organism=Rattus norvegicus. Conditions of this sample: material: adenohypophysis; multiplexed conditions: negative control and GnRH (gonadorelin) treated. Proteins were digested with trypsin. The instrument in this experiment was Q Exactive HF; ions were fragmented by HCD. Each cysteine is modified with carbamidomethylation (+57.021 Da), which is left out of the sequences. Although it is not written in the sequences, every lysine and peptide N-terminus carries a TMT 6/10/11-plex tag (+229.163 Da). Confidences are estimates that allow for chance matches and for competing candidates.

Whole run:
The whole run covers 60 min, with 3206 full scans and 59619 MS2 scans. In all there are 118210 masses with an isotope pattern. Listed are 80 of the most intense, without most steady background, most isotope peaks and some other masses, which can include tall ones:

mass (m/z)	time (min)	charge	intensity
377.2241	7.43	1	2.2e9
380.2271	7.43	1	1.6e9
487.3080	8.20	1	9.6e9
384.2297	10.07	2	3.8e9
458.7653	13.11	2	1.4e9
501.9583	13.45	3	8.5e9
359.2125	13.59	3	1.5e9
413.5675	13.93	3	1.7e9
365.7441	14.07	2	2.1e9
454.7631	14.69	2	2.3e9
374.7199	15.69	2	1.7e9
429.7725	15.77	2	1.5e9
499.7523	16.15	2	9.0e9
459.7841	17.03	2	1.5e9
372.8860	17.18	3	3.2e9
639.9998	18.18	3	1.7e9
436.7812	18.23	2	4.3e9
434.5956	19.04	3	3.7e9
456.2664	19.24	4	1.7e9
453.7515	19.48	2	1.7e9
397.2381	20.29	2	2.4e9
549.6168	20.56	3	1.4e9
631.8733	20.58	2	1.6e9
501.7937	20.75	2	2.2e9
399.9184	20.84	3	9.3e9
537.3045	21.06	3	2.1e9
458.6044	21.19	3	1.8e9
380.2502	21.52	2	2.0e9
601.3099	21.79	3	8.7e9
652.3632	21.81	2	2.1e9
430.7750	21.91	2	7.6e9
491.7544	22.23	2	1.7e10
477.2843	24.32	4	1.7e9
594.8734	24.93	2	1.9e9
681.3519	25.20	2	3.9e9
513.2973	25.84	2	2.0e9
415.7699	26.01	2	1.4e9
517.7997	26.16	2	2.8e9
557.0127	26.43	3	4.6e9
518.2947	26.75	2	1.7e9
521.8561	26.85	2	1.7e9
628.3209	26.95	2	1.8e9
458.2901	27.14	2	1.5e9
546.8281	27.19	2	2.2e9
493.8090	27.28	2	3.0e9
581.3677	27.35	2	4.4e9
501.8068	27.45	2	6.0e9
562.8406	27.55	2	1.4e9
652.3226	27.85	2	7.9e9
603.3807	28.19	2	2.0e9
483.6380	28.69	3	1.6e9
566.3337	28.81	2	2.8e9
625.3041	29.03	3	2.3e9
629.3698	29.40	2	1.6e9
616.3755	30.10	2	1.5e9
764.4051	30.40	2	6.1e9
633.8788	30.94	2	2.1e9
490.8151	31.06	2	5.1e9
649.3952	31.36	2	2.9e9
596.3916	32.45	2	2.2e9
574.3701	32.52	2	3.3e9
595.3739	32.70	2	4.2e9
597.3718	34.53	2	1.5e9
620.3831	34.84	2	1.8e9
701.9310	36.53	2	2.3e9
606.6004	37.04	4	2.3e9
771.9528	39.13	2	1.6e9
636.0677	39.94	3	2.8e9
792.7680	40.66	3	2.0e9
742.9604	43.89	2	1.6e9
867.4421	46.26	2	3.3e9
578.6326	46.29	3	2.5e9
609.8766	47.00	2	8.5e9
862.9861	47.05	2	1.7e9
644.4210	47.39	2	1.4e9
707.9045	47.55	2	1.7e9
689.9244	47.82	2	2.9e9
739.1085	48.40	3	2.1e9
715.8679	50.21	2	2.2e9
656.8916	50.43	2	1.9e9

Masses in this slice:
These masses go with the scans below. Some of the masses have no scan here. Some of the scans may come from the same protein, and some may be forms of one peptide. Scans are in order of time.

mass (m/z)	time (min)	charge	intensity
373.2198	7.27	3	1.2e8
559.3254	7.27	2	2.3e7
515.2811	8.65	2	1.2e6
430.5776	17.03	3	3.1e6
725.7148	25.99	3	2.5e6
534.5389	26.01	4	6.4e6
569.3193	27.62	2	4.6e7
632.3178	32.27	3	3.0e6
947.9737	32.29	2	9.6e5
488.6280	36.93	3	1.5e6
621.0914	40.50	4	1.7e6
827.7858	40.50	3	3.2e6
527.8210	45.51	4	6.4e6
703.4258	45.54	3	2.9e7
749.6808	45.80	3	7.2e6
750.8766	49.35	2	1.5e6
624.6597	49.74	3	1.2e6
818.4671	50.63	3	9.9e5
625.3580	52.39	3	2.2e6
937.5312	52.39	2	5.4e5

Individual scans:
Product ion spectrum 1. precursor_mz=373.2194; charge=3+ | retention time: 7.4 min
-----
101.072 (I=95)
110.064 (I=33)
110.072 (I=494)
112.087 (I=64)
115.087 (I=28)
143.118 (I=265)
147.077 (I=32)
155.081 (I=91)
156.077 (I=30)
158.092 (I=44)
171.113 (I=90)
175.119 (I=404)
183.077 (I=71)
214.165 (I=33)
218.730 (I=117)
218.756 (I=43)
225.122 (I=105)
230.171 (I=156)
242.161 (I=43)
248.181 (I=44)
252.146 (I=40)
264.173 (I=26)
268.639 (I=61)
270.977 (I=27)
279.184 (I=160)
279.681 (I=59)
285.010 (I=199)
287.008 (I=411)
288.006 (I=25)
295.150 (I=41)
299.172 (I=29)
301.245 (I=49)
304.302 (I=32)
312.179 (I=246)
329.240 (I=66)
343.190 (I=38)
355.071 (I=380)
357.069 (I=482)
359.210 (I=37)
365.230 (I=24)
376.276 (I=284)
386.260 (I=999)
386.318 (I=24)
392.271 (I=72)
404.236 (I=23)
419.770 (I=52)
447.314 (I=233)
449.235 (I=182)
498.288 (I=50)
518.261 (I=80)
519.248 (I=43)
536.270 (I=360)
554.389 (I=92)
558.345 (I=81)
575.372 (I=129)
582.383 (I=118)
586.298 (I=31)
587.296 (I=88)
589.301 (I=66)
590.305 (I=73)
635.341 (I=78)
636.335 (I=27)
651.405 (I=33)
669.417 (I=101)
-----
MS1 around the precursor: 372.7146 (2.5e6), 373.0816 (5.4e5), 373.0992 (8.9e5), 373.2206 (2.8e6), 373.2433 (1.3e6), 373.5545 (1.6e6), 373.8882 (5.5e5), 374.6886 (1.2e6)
Potential peptides: {"VGPVSHHR": "secure"}
Source protein: Dolichyl-diphosphooligosaccharide--protein glycosyltransferase 48 kDa subunit (Ddost, Q641Y0)
What each peak is:
Imm-H	110.072
Imm-R-17	112.087
internal-GP	155.081
y1-17	158.092
y1	175.119
y3(2+)	225.122
tag ion	230.171
y4(2+)	268.639
y2-17	295.150
a1	301.245
y2	312.179
b1	329.240
b2	386.260
y3	449.235
y4-18	518.261
y4-17	519.248
y4	536.270
a4	554.389
b4	582.383
y5	635.341
b5-18	651.405
b5	669.417

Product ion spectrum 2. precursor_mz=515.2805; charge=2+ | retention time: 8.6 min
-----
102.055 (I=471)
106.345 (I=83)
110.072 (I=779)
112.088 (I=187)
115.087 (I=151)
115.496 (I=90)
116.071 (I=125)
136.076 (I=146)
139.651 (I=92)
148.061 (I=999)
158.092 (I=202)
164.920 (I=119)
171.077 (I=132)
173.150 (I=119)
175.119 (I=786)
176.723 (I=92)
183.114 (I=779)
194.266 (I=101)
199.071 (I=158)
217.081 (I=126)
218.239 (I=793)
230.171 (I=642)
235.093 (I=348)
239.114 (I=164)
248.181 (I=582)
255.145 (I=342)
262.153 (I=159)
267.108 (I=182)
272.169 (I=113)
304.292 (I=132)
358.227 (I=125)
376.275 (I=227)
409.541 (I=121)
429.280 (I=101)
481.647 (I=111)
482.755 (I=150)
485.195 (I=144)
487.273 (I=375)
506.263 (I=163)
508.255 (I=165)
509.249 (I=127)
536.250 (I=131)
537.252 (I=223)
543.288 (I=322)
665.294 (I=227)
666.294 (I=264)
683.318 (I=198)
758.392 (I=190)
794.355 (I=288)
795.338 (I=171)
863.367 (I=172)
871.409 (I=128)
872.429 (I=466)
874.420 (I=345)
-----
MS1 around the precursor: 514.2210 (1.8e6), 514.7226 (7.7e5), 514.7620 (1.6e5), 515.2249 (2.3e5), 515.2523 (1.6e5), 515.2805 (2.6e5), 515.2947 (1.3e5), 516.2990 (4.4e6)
Potential peptides: {"GAEPSSPR": "uncertain"}
Source protein: TBC1 domain family member 17 (Tbc1d17, A6JAS9), if the peptide is right
What each peak is:
Imm-E	102.055
Imm-R-17	112.088
y1-17	158.092
y1	175.119
tag ion	230.171
y2-17	255.145
y2	272.169
b2	358.227
b3	487.273
y5	543.288
b6	758.392

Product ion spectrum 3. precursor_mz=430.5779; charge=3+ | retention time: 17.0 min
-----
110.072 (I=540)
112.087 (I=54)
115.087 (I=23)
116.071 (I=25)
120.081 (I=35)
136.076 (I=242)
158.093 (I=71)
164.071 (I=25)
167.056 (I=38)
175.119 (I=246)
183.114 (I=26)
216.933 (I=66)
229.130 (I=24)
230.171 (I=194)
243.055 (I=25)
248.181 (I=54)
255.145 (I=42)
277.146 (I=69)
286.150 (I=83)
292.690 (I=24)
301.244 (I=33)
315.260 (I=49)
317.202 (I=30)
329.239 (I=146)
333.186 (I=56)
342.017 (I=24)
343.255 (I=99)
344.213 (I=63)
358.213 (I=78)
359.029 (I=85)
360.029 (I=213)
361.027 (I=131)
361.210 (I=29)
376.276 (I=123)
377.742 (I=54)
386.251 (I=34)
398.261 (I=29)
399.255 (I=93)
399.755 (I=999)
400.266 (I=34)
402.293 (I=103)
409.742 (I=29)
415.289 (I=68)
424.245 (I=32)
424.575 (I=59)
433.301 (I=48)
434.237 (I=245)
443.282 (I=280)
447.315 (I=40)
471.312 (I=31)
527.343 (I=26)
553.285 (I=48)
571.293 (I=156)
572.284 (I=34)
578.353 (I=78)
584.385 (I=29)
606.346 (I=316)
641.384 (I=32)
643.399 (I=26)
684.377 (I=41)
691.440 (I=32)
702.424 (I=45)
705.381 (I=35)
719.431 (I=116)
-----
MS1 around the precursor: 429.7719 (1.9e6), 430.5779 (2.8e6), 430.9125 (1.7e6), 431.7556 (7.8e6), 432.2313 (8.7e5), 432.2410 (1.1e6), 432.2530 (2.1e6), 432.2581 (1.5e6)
Potential peptides: {"GGVYLHTSAR": "secure"}
Source protein: TBC1 domain family member 17 (Tbc1d17, A6JAS9)
What each peak is:
Imm-H	110.072
Imm-R-17	112.087
Imm-Y	136.076
y1-17	158.093
y1	175.119
y2-17	229.130
tag ion	230.171
y5-18(2+)	277.146
y5(2+)	286.150
y3	333.186
b2	344.213
a3	415.289
prec-18(3+)	424.575
y4	434.237
b3	443.282
y5-18	553.285
y5	571.293
a4	578.353
b4	606.346
y6	684.377
b5	719.431

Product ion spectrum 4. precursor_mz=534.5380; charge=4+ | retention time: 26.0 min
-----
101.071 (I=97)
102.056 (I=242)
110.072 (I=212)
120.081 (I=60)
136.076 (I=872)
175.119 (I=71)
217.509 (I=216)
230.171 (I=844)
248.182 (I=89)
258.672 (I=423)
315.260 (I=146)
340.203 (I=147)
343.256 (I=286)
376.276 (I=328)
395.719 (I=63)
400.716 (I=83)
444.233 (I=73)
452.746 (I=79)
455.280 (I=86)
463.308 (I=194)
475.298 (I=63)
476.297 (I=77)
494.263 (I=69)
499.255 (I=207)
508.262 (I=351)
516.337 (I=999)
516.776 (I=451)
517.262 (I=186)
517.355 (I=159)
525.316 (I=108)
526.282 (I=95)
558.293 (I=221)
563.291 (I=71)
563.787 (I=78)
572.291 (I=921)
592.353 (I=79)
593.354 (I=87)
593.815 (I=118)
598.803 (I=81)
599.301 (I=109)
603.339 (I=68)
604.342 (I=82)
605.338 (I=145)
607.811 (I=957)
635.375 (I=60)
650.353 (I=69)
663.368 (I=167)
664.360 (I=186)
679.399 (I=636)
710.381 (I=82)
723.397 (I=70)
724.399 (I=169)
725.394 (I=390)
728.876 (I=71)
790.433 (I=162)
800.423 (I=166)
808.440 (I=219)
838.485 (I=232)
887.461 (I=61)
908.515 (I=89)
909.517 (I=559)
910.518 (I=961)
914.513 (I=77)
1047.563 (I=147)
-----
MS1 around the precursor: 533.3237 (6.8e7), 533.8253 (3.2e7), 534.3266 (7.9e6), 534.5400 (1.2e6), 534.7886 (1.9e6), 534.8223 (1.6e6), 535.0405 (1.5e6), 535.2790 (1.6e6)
Potential peptides: {"QGTFHSQQALEYGT(-18.01)K": "probable"}
Source protein: Succinate--CoA ligase [ADP/GDP-forming] subunit alpha, mitochondrial (Suclg1, P13086)
What each peak is:
Imm-Q	101.071
Imm-E	102.056
Imm-H	110.072
Imm-F	120.081
Imm-Y	136.076
tag ion	230.171
y3(2+)	258.672
y4(2+)	340.203
y1	376.276
y5-18(2+)	395.719
b5(2+)	400.716
b6(2+)	444.233
b7-18(2+)	499.255
b7(2+)	508.262
y3	516.337
b8-18(2+)	563.291
b8-17(2+)	563.787
b8(2+)	572.291
b9-18(2+)	598.803
b9-17(2+)	599.301
b9(2+)	607.811
a4	635.375
b4	663.368
b10(2+)	664.360
y4	679.399
b11(2+)	728.876
y5-18	790.433
b5	800.423
y5	808.440
b6	887.461

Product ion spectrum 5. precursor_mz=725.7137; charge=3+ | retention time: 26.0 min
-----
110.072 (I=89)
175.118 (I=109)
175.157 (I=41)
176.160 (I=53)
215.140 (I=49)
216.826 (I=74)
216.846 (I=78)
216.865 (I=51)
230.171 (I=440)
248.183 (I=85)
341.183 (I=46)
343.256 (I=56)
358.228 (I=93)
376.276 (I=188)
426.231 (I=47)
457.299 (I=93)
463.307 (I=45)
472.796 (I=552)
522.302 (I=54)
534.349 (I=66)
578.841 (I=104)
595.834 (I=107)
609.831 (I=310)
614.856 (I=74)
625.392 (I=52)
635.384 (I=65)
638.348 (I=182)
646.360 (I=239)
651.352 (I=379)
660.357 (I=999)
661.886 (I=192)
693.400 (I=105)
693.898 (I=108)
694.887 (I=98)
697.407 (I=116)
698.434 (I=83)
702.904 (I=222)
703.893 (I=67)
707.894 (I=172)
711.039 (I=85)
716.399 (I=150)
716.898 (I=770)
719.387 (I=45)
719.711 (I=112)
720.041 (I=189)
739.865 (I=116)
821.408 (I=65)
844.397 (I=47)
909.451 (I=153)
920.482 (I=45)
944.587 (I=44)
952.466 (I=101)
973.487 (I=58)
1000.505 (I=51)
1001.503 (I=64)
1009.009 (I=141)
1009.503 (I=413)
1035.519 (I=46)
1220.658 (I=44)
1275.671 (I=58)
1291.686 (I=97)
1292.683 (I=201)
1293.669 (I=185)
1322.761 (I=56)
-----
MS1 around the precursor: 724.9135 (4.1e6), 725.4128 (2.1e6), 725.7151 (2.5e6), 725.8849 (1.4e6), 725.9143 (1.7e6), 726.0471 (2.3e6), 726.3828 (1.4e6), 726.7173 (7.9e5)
Potential peptides: no reliable match

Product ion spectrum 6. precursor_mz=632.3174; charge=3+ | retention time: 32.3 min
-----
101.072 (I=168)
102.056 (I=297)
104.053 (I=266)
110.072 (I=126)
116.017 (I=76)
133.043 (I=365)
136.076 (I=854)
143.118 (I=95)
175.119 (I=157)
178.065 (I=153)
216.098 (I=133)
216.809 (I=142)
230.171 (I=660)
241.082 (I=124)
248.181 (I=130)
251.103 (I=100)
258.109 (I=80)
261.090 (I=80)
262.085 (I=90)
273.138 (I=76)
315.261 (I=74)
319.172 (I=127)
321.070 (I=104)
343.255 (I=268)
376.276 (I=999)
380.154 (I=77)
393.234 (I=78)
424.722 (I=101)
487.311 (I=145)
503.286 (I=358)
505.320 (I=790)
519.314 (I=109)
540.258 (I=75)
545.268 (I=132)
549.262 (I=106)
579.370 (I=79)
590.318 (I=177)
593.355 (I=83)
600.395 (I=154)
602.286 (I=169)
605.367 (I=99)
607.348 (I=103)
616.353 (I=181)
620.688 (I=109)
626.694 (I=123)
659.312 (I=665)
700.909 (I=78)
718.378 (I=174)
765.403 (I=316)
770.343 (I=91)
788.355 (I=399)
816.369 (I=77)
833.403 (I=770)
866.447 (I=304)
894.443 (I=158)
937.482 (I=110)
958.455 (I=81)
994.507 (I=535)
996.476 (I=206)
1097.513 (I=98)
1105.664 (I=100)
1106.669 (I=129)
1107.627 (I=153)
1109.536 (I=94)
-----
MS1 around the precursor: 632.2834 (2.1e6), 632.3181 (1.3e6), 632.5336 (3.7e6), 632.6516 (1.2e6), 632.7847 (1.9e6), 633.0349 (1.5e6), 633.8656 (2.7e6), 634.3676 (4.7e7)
Potential peptides: {"YLSGTDAGLEGGPESGR": "secure"}
Source protein: BUD13 homolog (Bud13, Q4QQU1)
What each peak is:
Imm-E	102.056
Imm-Y	136.076
y1	175.119
y4-17(2+)	216.098
tag ion	230.171
y5(2+)	273.138
y3	319.172
b1	393.234
y5	545.268
b3	593.355
y6	602.286
y7	659.312
y8-18	770.343
y8	788.355
b6	866.447
b7	937.482
y10	958.455
b8	994.507

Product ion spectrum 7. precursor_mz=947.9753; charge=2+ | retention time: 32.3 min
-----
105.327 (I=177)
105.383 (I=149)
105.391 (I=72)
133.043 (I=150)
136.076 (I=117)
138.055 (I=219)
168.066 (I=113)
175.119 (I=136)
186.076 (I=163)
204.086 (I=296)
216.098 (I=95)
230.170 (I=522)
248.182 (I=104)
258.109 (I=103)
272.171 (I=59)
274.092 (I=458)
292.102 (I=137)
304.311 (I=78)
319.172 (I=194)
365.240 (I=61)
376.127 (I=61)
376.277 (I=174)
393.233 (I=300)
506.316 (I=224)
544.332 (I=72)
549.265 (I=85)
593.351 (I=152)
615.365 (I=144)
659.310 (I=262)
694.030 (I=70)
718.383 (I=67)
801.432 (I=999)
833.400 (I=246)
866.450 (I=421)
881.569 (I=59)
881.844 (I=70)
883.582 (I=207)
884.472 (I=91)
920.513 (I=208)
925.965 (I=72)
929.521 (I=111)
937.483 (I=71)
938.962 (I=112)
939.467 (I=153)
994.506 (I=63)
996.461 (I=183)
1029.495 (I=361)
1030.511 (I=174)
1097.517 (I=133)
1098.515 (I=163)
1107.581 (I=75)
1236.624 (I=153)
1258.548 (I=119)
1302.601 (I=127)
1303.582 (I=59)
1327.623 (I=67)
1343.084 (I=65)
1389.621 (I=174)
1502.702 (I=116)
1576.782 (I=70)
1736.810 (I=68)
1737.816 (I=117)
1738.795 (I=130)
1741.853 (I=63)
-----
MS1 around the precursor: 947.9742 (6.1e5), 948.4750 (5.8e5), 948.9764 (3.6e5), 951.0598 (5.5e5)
The same neutral mass as scan 6, at another charge and at about the same time. Recurring here: that scan's b1, b3, b6, b7, b8, y1, y3 and y7.
Potential peptides: {"YLSGTDAGLEGGPESGR": "secure"}
Source protein: BUD13 homolog (Bud13, Q4QQU1)
What each peak is:
Imm-Y	136.076
y1	175.119
tag ion	230.170
y3	319.172
a1	365.240
b1	393.233
b2	506.316
b3	593.351
y7	659.310
b6	866.450
b7	937.483
prec-18(2+)	938.962
prec-17(2+)	939.467
b8	994.506
y11	1029.495
b9	1107.581
b10	1236.624
y14	1302.601
y15	1389.621
y16	1502.702
b14	1576.782

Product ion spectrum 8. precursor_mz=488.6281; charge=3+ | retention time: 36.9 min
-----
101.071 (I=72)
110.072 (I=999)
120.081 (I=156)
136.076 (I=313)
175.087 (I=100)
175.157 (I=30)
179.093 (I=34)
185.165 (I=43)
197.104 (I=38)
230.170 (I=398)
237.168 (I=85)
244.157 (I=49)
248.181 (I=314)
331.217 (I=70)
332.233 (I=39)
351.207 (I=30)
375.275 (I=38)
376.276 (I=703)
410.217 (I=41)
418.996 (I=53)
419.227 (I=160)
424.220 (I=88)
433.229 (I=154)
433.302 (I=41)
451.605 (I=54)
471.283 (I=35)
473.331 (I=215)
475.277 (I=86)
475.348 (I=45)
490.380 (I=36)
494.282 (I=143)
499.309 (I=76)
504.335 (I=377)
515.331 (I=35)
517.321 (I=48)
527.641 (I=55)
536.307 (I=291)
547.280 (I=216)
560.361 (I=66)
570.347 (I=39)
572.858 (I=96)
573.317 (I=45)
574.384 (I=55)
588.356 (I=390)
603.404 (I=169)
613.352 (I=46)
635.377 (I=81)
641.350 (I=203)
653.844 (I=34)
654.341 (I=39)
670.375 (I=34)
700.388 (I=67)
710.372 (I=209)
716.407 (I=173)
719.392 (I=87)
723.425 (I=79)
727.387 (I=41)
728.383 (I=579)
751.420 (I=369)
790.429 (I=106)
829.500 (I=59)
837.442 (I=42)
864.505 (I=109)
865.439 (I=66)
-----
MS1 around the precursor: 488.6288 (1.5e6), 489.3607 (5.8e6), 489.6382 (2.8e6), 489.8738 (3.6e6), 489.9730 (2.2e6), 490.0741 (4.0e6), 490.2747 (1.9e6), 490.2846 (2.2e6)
Potential peptides: {"TGSLQLVCK": "secure"}
Source protein: E3 ubiquitin-protein ligase ZFP91 (Zfp91, F1MAJ8)
What each peak is:
Imm-Q	101.071
tag ion	230.170
b1	331.217
y1	376.276
b3	475.277
y2	536.307
a4	560.361
b4-18	570.347
b4	588.356
y3	635.377
b5	716.407
b6	829.500

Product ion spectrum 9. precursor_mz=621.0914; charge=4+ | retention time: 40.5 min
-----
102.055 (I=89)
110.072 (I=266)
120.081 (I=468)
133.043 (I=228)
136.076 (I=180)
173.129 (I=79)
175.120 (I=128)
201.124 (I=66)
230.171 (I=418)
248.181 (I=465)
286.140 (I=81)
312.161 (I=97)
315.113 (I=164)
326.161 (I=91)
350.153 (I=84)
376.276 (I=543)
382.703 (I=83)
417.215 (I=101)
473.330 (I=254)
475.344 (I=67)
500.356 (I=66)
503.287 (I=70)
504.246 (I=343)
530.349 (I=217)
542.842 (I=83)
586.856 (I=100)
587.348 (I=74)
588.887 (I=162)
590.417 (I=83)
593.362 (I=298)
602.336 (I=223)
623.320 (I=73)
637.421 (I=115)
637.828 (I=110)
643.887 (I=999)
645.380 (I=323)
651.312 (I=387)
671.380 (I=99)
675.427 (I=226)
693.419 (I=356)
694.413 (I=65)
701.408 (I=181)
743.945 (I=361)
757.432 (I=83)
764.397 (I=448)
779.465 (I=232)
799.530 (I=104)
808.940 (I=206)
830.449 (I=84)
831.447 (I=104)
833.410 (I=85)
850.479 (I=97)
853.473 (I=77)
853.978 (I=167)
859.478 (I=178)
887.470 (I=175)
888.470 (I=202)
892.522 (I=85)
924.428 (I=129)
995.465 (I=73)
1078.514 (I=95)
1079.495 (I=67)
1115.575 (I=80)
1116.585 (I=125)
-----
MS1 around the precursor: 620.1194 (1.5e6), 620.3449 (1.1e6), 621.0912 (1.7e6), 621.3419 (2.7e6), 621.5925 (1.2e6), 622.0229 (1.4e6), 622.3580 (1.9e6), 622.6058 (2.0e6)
Potential peptides: {"NCFLCATVTTERPVQVK": "secure"}
Source protein: Exocyst complex component 1 (Exoc1, A0A8I5ZLJ5)
What each peak is:
Imm-E	102.055
Imm-F	120.081
Imm-C(cam)	133.043
internal-TV-28	173.129
internal-TV	201.124
tag ion	230.171
y1	376.276
y2	475.344
b2	504.246
y7(2+)	542.842
y8(2+)	593.362
a3	623.320
y9(2+)	643.887
b3	651.312
y10(2+)	693.419
y11(2+)	743.945
b4	764.397
y12(2+)	779.465
y5	799.530
y13-18(2+)	850.479
y13(2+)	859.478
b5	924.428
b6	995.465
b7-17	1079.495

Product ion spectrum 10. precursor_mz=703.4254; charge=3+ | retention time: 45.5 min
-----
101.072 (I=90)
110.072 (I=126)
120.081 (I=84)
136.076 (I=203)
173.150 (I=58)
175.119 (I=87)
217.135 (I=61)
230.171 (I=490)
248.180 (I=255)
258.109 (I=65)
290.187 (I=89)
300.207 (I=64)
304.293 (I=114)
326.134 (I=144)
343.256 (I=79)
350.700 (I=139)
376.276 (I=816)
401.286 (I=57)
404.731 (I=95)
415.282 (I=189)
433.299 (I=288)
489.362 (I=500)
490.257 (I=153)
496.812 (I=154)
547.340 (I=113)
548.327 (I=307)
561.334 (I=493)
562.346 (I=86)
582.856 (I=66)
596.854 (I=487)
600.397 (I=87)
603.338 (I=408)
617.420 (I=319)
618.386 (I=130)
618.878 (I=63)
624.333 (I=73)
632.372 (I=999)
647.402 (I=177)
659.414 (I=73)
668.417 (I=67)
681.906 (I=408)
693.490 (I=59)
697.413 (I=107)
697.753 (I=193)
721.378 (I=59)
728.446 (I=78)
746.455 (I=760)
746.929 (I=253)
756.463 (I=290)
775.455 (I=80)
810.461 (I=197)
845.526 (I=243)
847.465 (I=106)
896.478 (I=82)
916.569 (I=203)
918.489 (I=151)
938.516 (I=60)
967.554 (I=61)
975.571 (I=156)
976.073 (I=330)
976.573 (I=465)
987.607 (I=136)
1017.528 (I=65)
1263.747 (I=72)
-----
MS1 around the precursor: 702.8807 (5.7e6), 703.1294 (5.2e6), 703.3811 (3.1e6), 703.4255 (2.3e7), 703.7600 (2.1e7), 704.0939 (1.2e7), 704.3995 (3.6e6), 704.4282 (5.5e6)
Potential peptides: {"LKEYEAAVEQLK": "secure"}
Source protein: ATPase family AAA domain-containing protein 3A (Atad3a, Q3KRE0)
What each peak is:
Imm-Q	101.072
Imm-Y	136.076
tag ion	230.171
internal-EQ	258.109
b1	343.256
y1	376.276
b3(2+)	415.282
y2	489.362
b4(2+)	496.812
b5(2+)	561.334
b6(2+)	596.854
y3-17	600.397
y3	617.420
b7(2+)	632.372
b8(2+)	681.906
prec-17(3+)	697.753
y4-18	728.446
y4	746.455
b10(2+)	810.461
y5	845.526
y6	916.569
y7	987.607
b7	1263.747

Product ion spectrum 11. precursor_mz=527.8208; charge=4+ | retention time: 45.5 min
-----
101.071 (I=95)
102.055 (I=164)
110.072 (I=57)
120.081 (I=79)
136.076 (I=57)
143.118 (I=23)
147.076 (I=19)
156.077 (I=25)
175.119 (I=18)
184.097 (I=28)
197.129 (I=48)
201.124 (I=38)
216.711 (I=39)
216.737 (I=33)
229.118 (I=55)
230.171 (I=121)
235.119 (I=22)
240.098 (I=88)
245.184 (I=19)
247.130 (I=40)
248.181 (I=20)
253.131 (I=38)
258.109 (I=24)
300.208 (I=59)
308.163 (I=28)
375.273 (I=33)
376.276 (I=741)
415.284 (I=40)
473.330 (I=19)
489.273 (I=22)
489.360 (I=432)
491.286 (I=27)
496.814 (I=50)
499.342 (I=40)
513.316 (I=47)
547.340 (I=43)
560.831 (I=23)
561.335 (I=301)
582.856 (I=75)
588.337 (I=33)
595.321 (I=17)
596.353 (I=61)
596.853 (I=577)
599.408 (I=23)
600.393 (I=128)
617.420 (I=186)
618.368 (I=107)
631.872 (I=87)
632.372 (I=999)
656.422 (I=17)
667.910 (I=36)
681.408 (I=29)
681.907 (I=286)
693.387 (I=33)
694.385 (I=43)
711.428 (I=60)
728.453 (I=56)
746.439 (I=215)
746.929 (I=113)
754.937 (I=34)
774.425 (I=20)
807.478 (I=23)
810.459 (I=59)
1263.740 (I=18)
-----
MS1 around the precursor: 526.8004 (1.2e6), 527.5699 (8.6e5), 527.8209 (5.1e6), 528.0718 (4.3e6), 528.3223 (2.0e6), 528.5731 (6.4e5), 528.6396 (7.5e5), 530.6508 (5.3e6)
Same neutral mass as scan 10, at another charge and at about the same time. The peaks in common include scan 10's b6(2+), b7, b7(2+), b8(2+), b10(2+), y1, y2 and y3.
Potential peptides: {"LKEYEAAVEQLK": "secure"}
Source protein: ATPase family AAA domain-containing protein 3A (Atad3a, Q3KRE0)
What each peak is:
Imm-Q	101.071
Imm-E	102.055
Imm-Y	136.076
internal-VE-28	201.124
internal-VE	229.118
tag ion	230.171
internal-EQ-18	240.098
y2(2+)	245.184
internal-EQ	258.109
y1	376.276
b3(2+)	415.284
y2	489.360
b4(2+)	496.814
b5(2+)	561.335
b6-17(2+)	588.337
b6(2+)	596.853
y3-18	599.408
y3-17	600.393
y3	617.420
b7(2+)	632.372
b8(2+)	681.907
y4-18	728.453
b10(2+)	810.459
b7	1263.740

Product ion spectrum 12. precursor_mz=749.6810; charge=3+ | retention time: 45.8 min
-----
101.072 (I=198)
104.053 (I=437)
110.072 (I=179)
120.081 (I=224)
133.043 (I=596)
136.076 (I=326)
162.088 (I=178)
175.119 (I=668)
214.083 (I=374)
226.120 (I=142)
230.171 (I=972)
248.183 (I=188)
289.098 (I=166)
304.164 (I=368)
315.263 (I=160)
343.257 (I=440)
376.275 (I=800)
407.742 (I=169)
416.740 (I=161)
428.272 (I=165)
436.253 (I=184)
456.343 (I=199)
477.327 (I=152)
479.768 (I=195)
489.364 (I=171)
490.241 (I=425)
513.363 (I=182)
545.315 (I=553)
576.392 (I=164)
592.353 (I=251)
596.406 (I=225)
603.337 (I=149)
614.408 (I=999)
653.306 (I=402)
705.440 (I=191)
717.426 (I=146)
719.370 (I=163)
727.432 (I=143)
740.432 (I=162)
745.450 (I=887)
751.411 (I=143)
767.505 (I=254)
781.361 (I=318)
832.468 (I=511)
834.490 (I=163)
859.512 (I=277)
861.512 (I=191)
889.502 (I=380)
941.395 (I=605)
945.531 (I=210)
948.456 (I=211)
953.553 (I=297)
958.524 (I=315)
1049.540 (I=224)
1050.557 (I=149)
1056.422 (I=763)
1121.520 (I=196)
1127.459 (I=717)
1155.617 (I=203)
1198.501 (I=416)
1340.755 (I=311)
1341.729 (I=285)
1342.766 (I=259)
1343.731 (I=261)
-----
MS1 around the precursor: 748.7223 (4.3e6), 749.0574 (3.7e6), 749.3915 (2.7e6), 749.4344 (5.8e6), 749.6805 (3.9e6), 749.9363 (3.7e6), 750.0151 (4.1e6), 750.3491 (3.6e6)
Potential peptides: {"LLGTMSGCAADCQYWER": "secure"}
Source protein: Proteasome subunit beta type-8 (Psmb8, P28064)
What each peak is:
Imm-Q	101.072
Imm-M	104.053
Imm-C(cam)	133.043
Imm-Y	136.076
y1	175.119
tag ion	230.171
internal-CQ	289.098
y2	304.164
a1	315.263
b1	343.257
b2	456.343
y3	490.241
b3	513.363
b4-18	596.406
b4	614.408
y4	653.306
b5-18	727.432
b5	745.450
y5	781.361
a7	861.512
b7	889.502
y6	941.395
b8	1049.540
y7	1056.422
y8	1127.459
y9	1198.501

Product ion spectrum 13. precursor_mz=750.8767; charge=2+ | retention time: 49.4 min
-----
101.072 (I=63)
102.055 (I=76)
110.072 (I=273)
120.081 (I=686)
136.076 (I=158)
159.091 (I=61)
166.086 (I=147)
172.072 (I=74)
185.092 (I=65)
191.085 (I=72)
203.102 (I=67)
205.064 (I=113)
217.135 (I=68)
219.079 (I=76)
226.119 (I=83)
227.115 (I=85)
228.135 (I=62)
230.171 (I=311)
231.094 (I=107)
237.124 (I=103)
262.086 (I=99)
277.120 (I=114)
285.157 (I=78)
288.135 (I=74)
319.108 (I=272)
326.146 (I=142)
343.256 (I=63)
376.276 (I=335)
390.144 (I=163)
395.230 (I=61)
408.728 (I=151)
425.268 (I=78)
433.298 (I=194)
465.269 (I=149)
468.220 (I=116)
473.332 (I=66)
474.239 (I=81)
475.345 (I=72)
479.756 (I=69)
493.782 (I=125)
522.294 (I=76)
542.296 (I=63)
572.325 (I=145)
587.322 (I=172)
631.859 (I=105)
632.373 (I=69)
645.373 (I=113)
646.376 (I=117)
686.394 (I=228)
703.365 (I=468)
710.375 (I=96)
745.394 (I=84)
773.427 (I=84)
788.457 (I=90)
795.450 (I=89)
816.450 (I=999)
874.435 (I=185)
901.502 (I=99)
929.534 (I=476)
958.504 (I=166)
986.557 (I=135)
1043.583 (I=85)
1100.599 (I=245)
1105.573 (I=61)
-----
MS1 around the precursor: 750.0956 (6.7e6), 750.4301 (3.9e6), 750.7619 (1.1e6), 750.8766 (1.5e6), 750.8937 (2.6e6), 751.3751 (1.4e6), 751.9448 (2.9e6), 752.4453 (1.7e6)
Potential peptides: {"EDLVSQGFTEF": "probable"}
Source protein: Ubiquitin thioesterase OTUB1 (Otub1, B2RYG6)
What each peak is:
Imm-Q	101.072
Imm-E	102.055
Imm-F	120.081
y1	166.086
tag ion	230.171
y2-18	277.120
b2	474.239
b3	587.322
b4	686.394
b5	773.427
b7	958.504
b8	1105.573

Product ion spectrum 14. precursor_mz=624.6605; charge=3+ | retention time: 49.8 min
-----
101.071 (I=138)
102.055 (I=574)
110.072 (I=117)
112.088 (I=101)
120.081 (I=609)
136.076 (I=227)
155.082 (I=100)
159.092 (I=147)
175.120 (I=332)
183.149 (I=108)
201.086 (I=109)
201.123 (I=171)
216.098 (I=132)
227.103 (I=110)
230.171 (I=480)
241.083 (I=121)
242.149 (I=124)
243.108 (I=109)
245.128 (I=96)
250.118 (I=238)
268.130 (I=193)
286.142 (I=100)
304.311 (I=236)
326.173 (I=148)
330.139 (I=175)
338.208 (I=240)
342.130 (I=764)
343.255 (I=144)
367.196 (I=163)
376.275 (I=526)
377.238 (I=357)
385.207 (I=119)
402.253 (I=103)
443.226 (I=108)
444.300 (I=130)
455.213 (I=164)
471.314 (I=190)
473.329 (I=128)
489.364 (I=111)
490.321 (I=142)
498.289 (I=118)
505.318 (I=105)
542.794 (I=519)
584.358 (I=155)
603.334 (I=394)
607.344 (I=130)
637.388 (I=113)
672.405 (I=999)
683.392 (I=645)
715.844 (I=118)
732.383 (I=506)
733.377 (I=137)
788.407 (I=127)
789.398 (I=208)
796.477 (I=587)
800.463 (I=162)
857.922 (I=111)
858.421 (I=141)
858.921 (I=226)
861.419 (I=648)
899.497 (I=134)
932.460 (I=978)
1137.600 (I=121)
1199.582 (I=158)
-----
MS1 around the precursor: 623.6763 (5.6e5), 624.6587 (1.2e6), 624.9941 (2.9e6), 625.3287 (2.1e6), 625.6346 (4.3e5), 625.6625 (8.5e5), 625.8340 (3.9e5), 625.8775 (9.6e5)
Potential peptides: none found

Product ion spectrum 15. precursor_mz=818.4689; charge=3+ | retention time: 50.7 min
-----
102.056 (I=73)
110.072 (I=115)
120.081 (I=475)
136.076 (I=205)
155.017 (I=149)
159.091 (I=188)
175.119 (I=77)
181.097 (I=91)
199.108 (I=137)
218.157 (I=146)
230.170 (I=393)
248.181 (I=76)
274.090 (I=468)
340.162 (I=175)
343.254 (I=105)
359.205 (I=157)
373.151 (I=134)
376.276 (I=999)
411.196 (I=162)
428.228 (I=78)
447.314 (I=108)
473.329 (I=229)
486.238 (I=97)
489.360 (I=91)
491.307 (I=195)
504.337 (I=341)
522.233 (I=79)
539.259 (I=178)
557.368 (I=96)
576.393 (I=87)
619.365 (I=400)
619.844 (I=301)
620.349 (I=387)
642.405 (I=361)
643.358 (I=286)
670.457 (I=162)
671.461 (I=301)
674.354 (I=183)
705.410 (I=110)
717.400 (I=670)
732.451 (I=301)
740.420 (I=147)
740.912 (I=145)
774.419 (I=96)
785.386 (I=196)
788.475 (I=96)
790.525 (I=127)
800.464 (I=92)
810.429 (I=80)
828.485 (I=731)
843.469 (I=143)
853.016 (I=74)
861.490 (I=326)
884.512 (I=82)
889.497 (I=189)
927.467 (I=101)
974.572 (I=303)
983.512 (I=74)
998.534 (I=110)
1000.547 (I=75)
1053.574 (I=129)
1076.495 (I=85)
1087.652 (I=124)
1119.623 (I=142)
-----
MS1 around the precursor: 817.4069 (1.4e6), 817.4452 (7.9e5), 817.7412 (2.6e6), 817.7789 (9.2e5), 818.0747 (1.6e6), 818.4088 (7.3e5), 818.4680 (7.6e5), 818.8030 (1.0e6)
Potential peptides: {"VAIEWPGANAQLLEIDQK": "secure"}
Source protein: Engulfment and cell motility 2 (Elmo2, A0A8I6G6K9)
What each peak is:
Imm-E	102.056
Imm-W	159.091
tag ion	230.170
internal-PGAN	340.162
y1	376.276
y2	504.337
internal-PGANAQ	539.259
y3	619.365
b4	642.405
y4	732.451
b5	828.485
y5-18	843.469
y5	861.490
y6	974.572
y7	1087.652

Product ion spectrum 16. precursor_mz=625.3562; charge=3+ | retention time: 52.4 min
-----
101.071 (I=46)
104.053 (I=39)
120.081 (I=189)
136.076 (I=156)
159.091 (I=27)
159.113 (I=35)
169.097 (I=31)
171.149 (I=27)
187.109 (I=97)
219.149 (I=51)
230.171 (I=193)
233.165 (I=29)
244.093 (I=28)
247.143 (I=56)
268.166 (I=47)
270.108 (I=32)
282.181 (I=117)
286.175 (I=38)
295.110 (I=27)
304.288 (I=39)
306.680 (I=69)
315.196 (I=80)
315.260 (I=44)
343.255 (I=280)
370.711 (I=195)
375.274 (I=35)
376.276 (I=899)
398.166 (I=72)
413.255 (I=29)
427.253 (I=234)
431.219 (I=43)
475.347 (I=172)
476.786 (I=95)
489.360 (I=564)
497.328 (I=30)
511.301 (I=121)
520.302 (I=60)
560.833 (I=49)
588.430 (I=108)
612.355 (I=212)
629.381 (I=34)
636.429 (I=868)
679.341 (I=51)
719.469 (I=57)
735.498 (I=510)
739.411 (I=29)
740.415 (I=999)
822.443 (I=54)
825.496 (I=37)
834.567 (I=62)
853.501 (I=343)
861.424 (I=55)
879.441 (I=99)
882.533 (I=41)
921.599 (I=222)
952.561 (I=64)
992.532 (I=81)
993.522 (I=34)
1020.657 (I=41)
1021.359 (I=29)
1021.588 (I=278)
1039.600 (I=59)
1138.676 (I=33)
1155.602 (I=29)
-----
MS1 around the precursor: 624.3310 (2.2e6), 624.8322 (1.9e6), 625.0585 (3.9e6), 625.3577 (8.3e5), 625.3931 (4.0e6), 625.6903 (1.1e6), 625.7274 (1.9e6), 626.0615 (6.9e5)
Potential peptides: {"VDSFNSLYMLVK": "secure"}
Source protein: Exocyst complex component 1 (Exoc1, A0A8I5ZLJ5)
What each peak is:
Imm-M	104.053
Imm-F	120.081
Imm-Y	136.076
tag ion	230.171
y1	376.276
y2	475.347
y3	588.430
y4	719.469
b6-18	861.424
b6	879.441
y5	882.533
b7	992.532
b8	1155.602
Probable co-eluting peptide: IPGDQIVSVVFIK (3+, m/z 625.06): y2 489.360, b3 497.328, b4 612.355, y3 636.429, y4 735.498, b5 740.415, y5 834.567, b6 853.501, y6 921.599, b8 1039.600, b9 1138.676

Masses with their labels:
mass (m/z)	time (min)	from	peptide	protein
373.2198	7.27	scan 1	VGPVSHHR	Ddost
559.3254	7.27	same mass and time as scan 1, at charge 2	VGPVSHHR	Ddost
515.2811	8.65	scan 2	GAEPSSPR (uncertain)	Tbc1d17, if the peptide is right
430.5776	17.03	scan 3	GGVYLHTSAR	Tbc1d17
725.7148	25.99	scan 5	unassigned	-
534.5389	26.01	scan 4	QGTFHSQQALEYGT(-18.01)K	Suclg1
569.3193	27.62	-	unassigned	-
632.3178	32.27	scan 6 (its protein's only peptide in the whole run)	YLSGTDAGLEGGPESGR	Bud13 (rests on one peptide)
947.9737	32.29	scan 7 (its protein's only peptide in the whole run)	YLSGTDAGLEGGPESGR	Bud13 (rests on one peptide)
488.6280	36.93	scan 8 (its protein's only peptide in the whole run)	TGSLQLVCK	Zfp91 (rests on one peptide)
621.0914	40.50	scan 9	NCFLCATVTTERPVQVK	Exoc1
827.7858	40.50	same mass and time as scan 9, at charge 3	NCFLCATVTTERPVQVK	Exoc1
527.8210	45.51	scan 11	LKEYEAAVEQLK	Atad3a
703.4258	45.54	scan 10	LKEYEAAVEQLK	Atad3a
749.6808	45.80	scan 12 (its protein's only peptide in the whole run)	LLGTMSGCAADCQYWER	Psmb8 (rests on one peptide)
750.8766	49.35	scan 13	EDLVSQGFTEF	Otub1
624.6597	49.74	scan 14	unassigned	-
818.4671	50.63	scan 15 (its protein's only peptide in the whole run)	VAIEWPGANAQLLEIDQK	Elmo2 (rests on one peptide)
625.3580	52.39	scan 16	VDSFNSLYMLVK	Exoc1
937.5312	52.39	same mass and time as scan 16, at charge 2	VDSFNSLYMLVK	Exoc1

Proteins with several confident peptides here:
- Scans 9 and 16: 2 peptides of Exocyst complex component 1 (Exoc1, A0A8I5ZLJ5). These scans cover residues 35-51 and 629-640 of its 919 residues.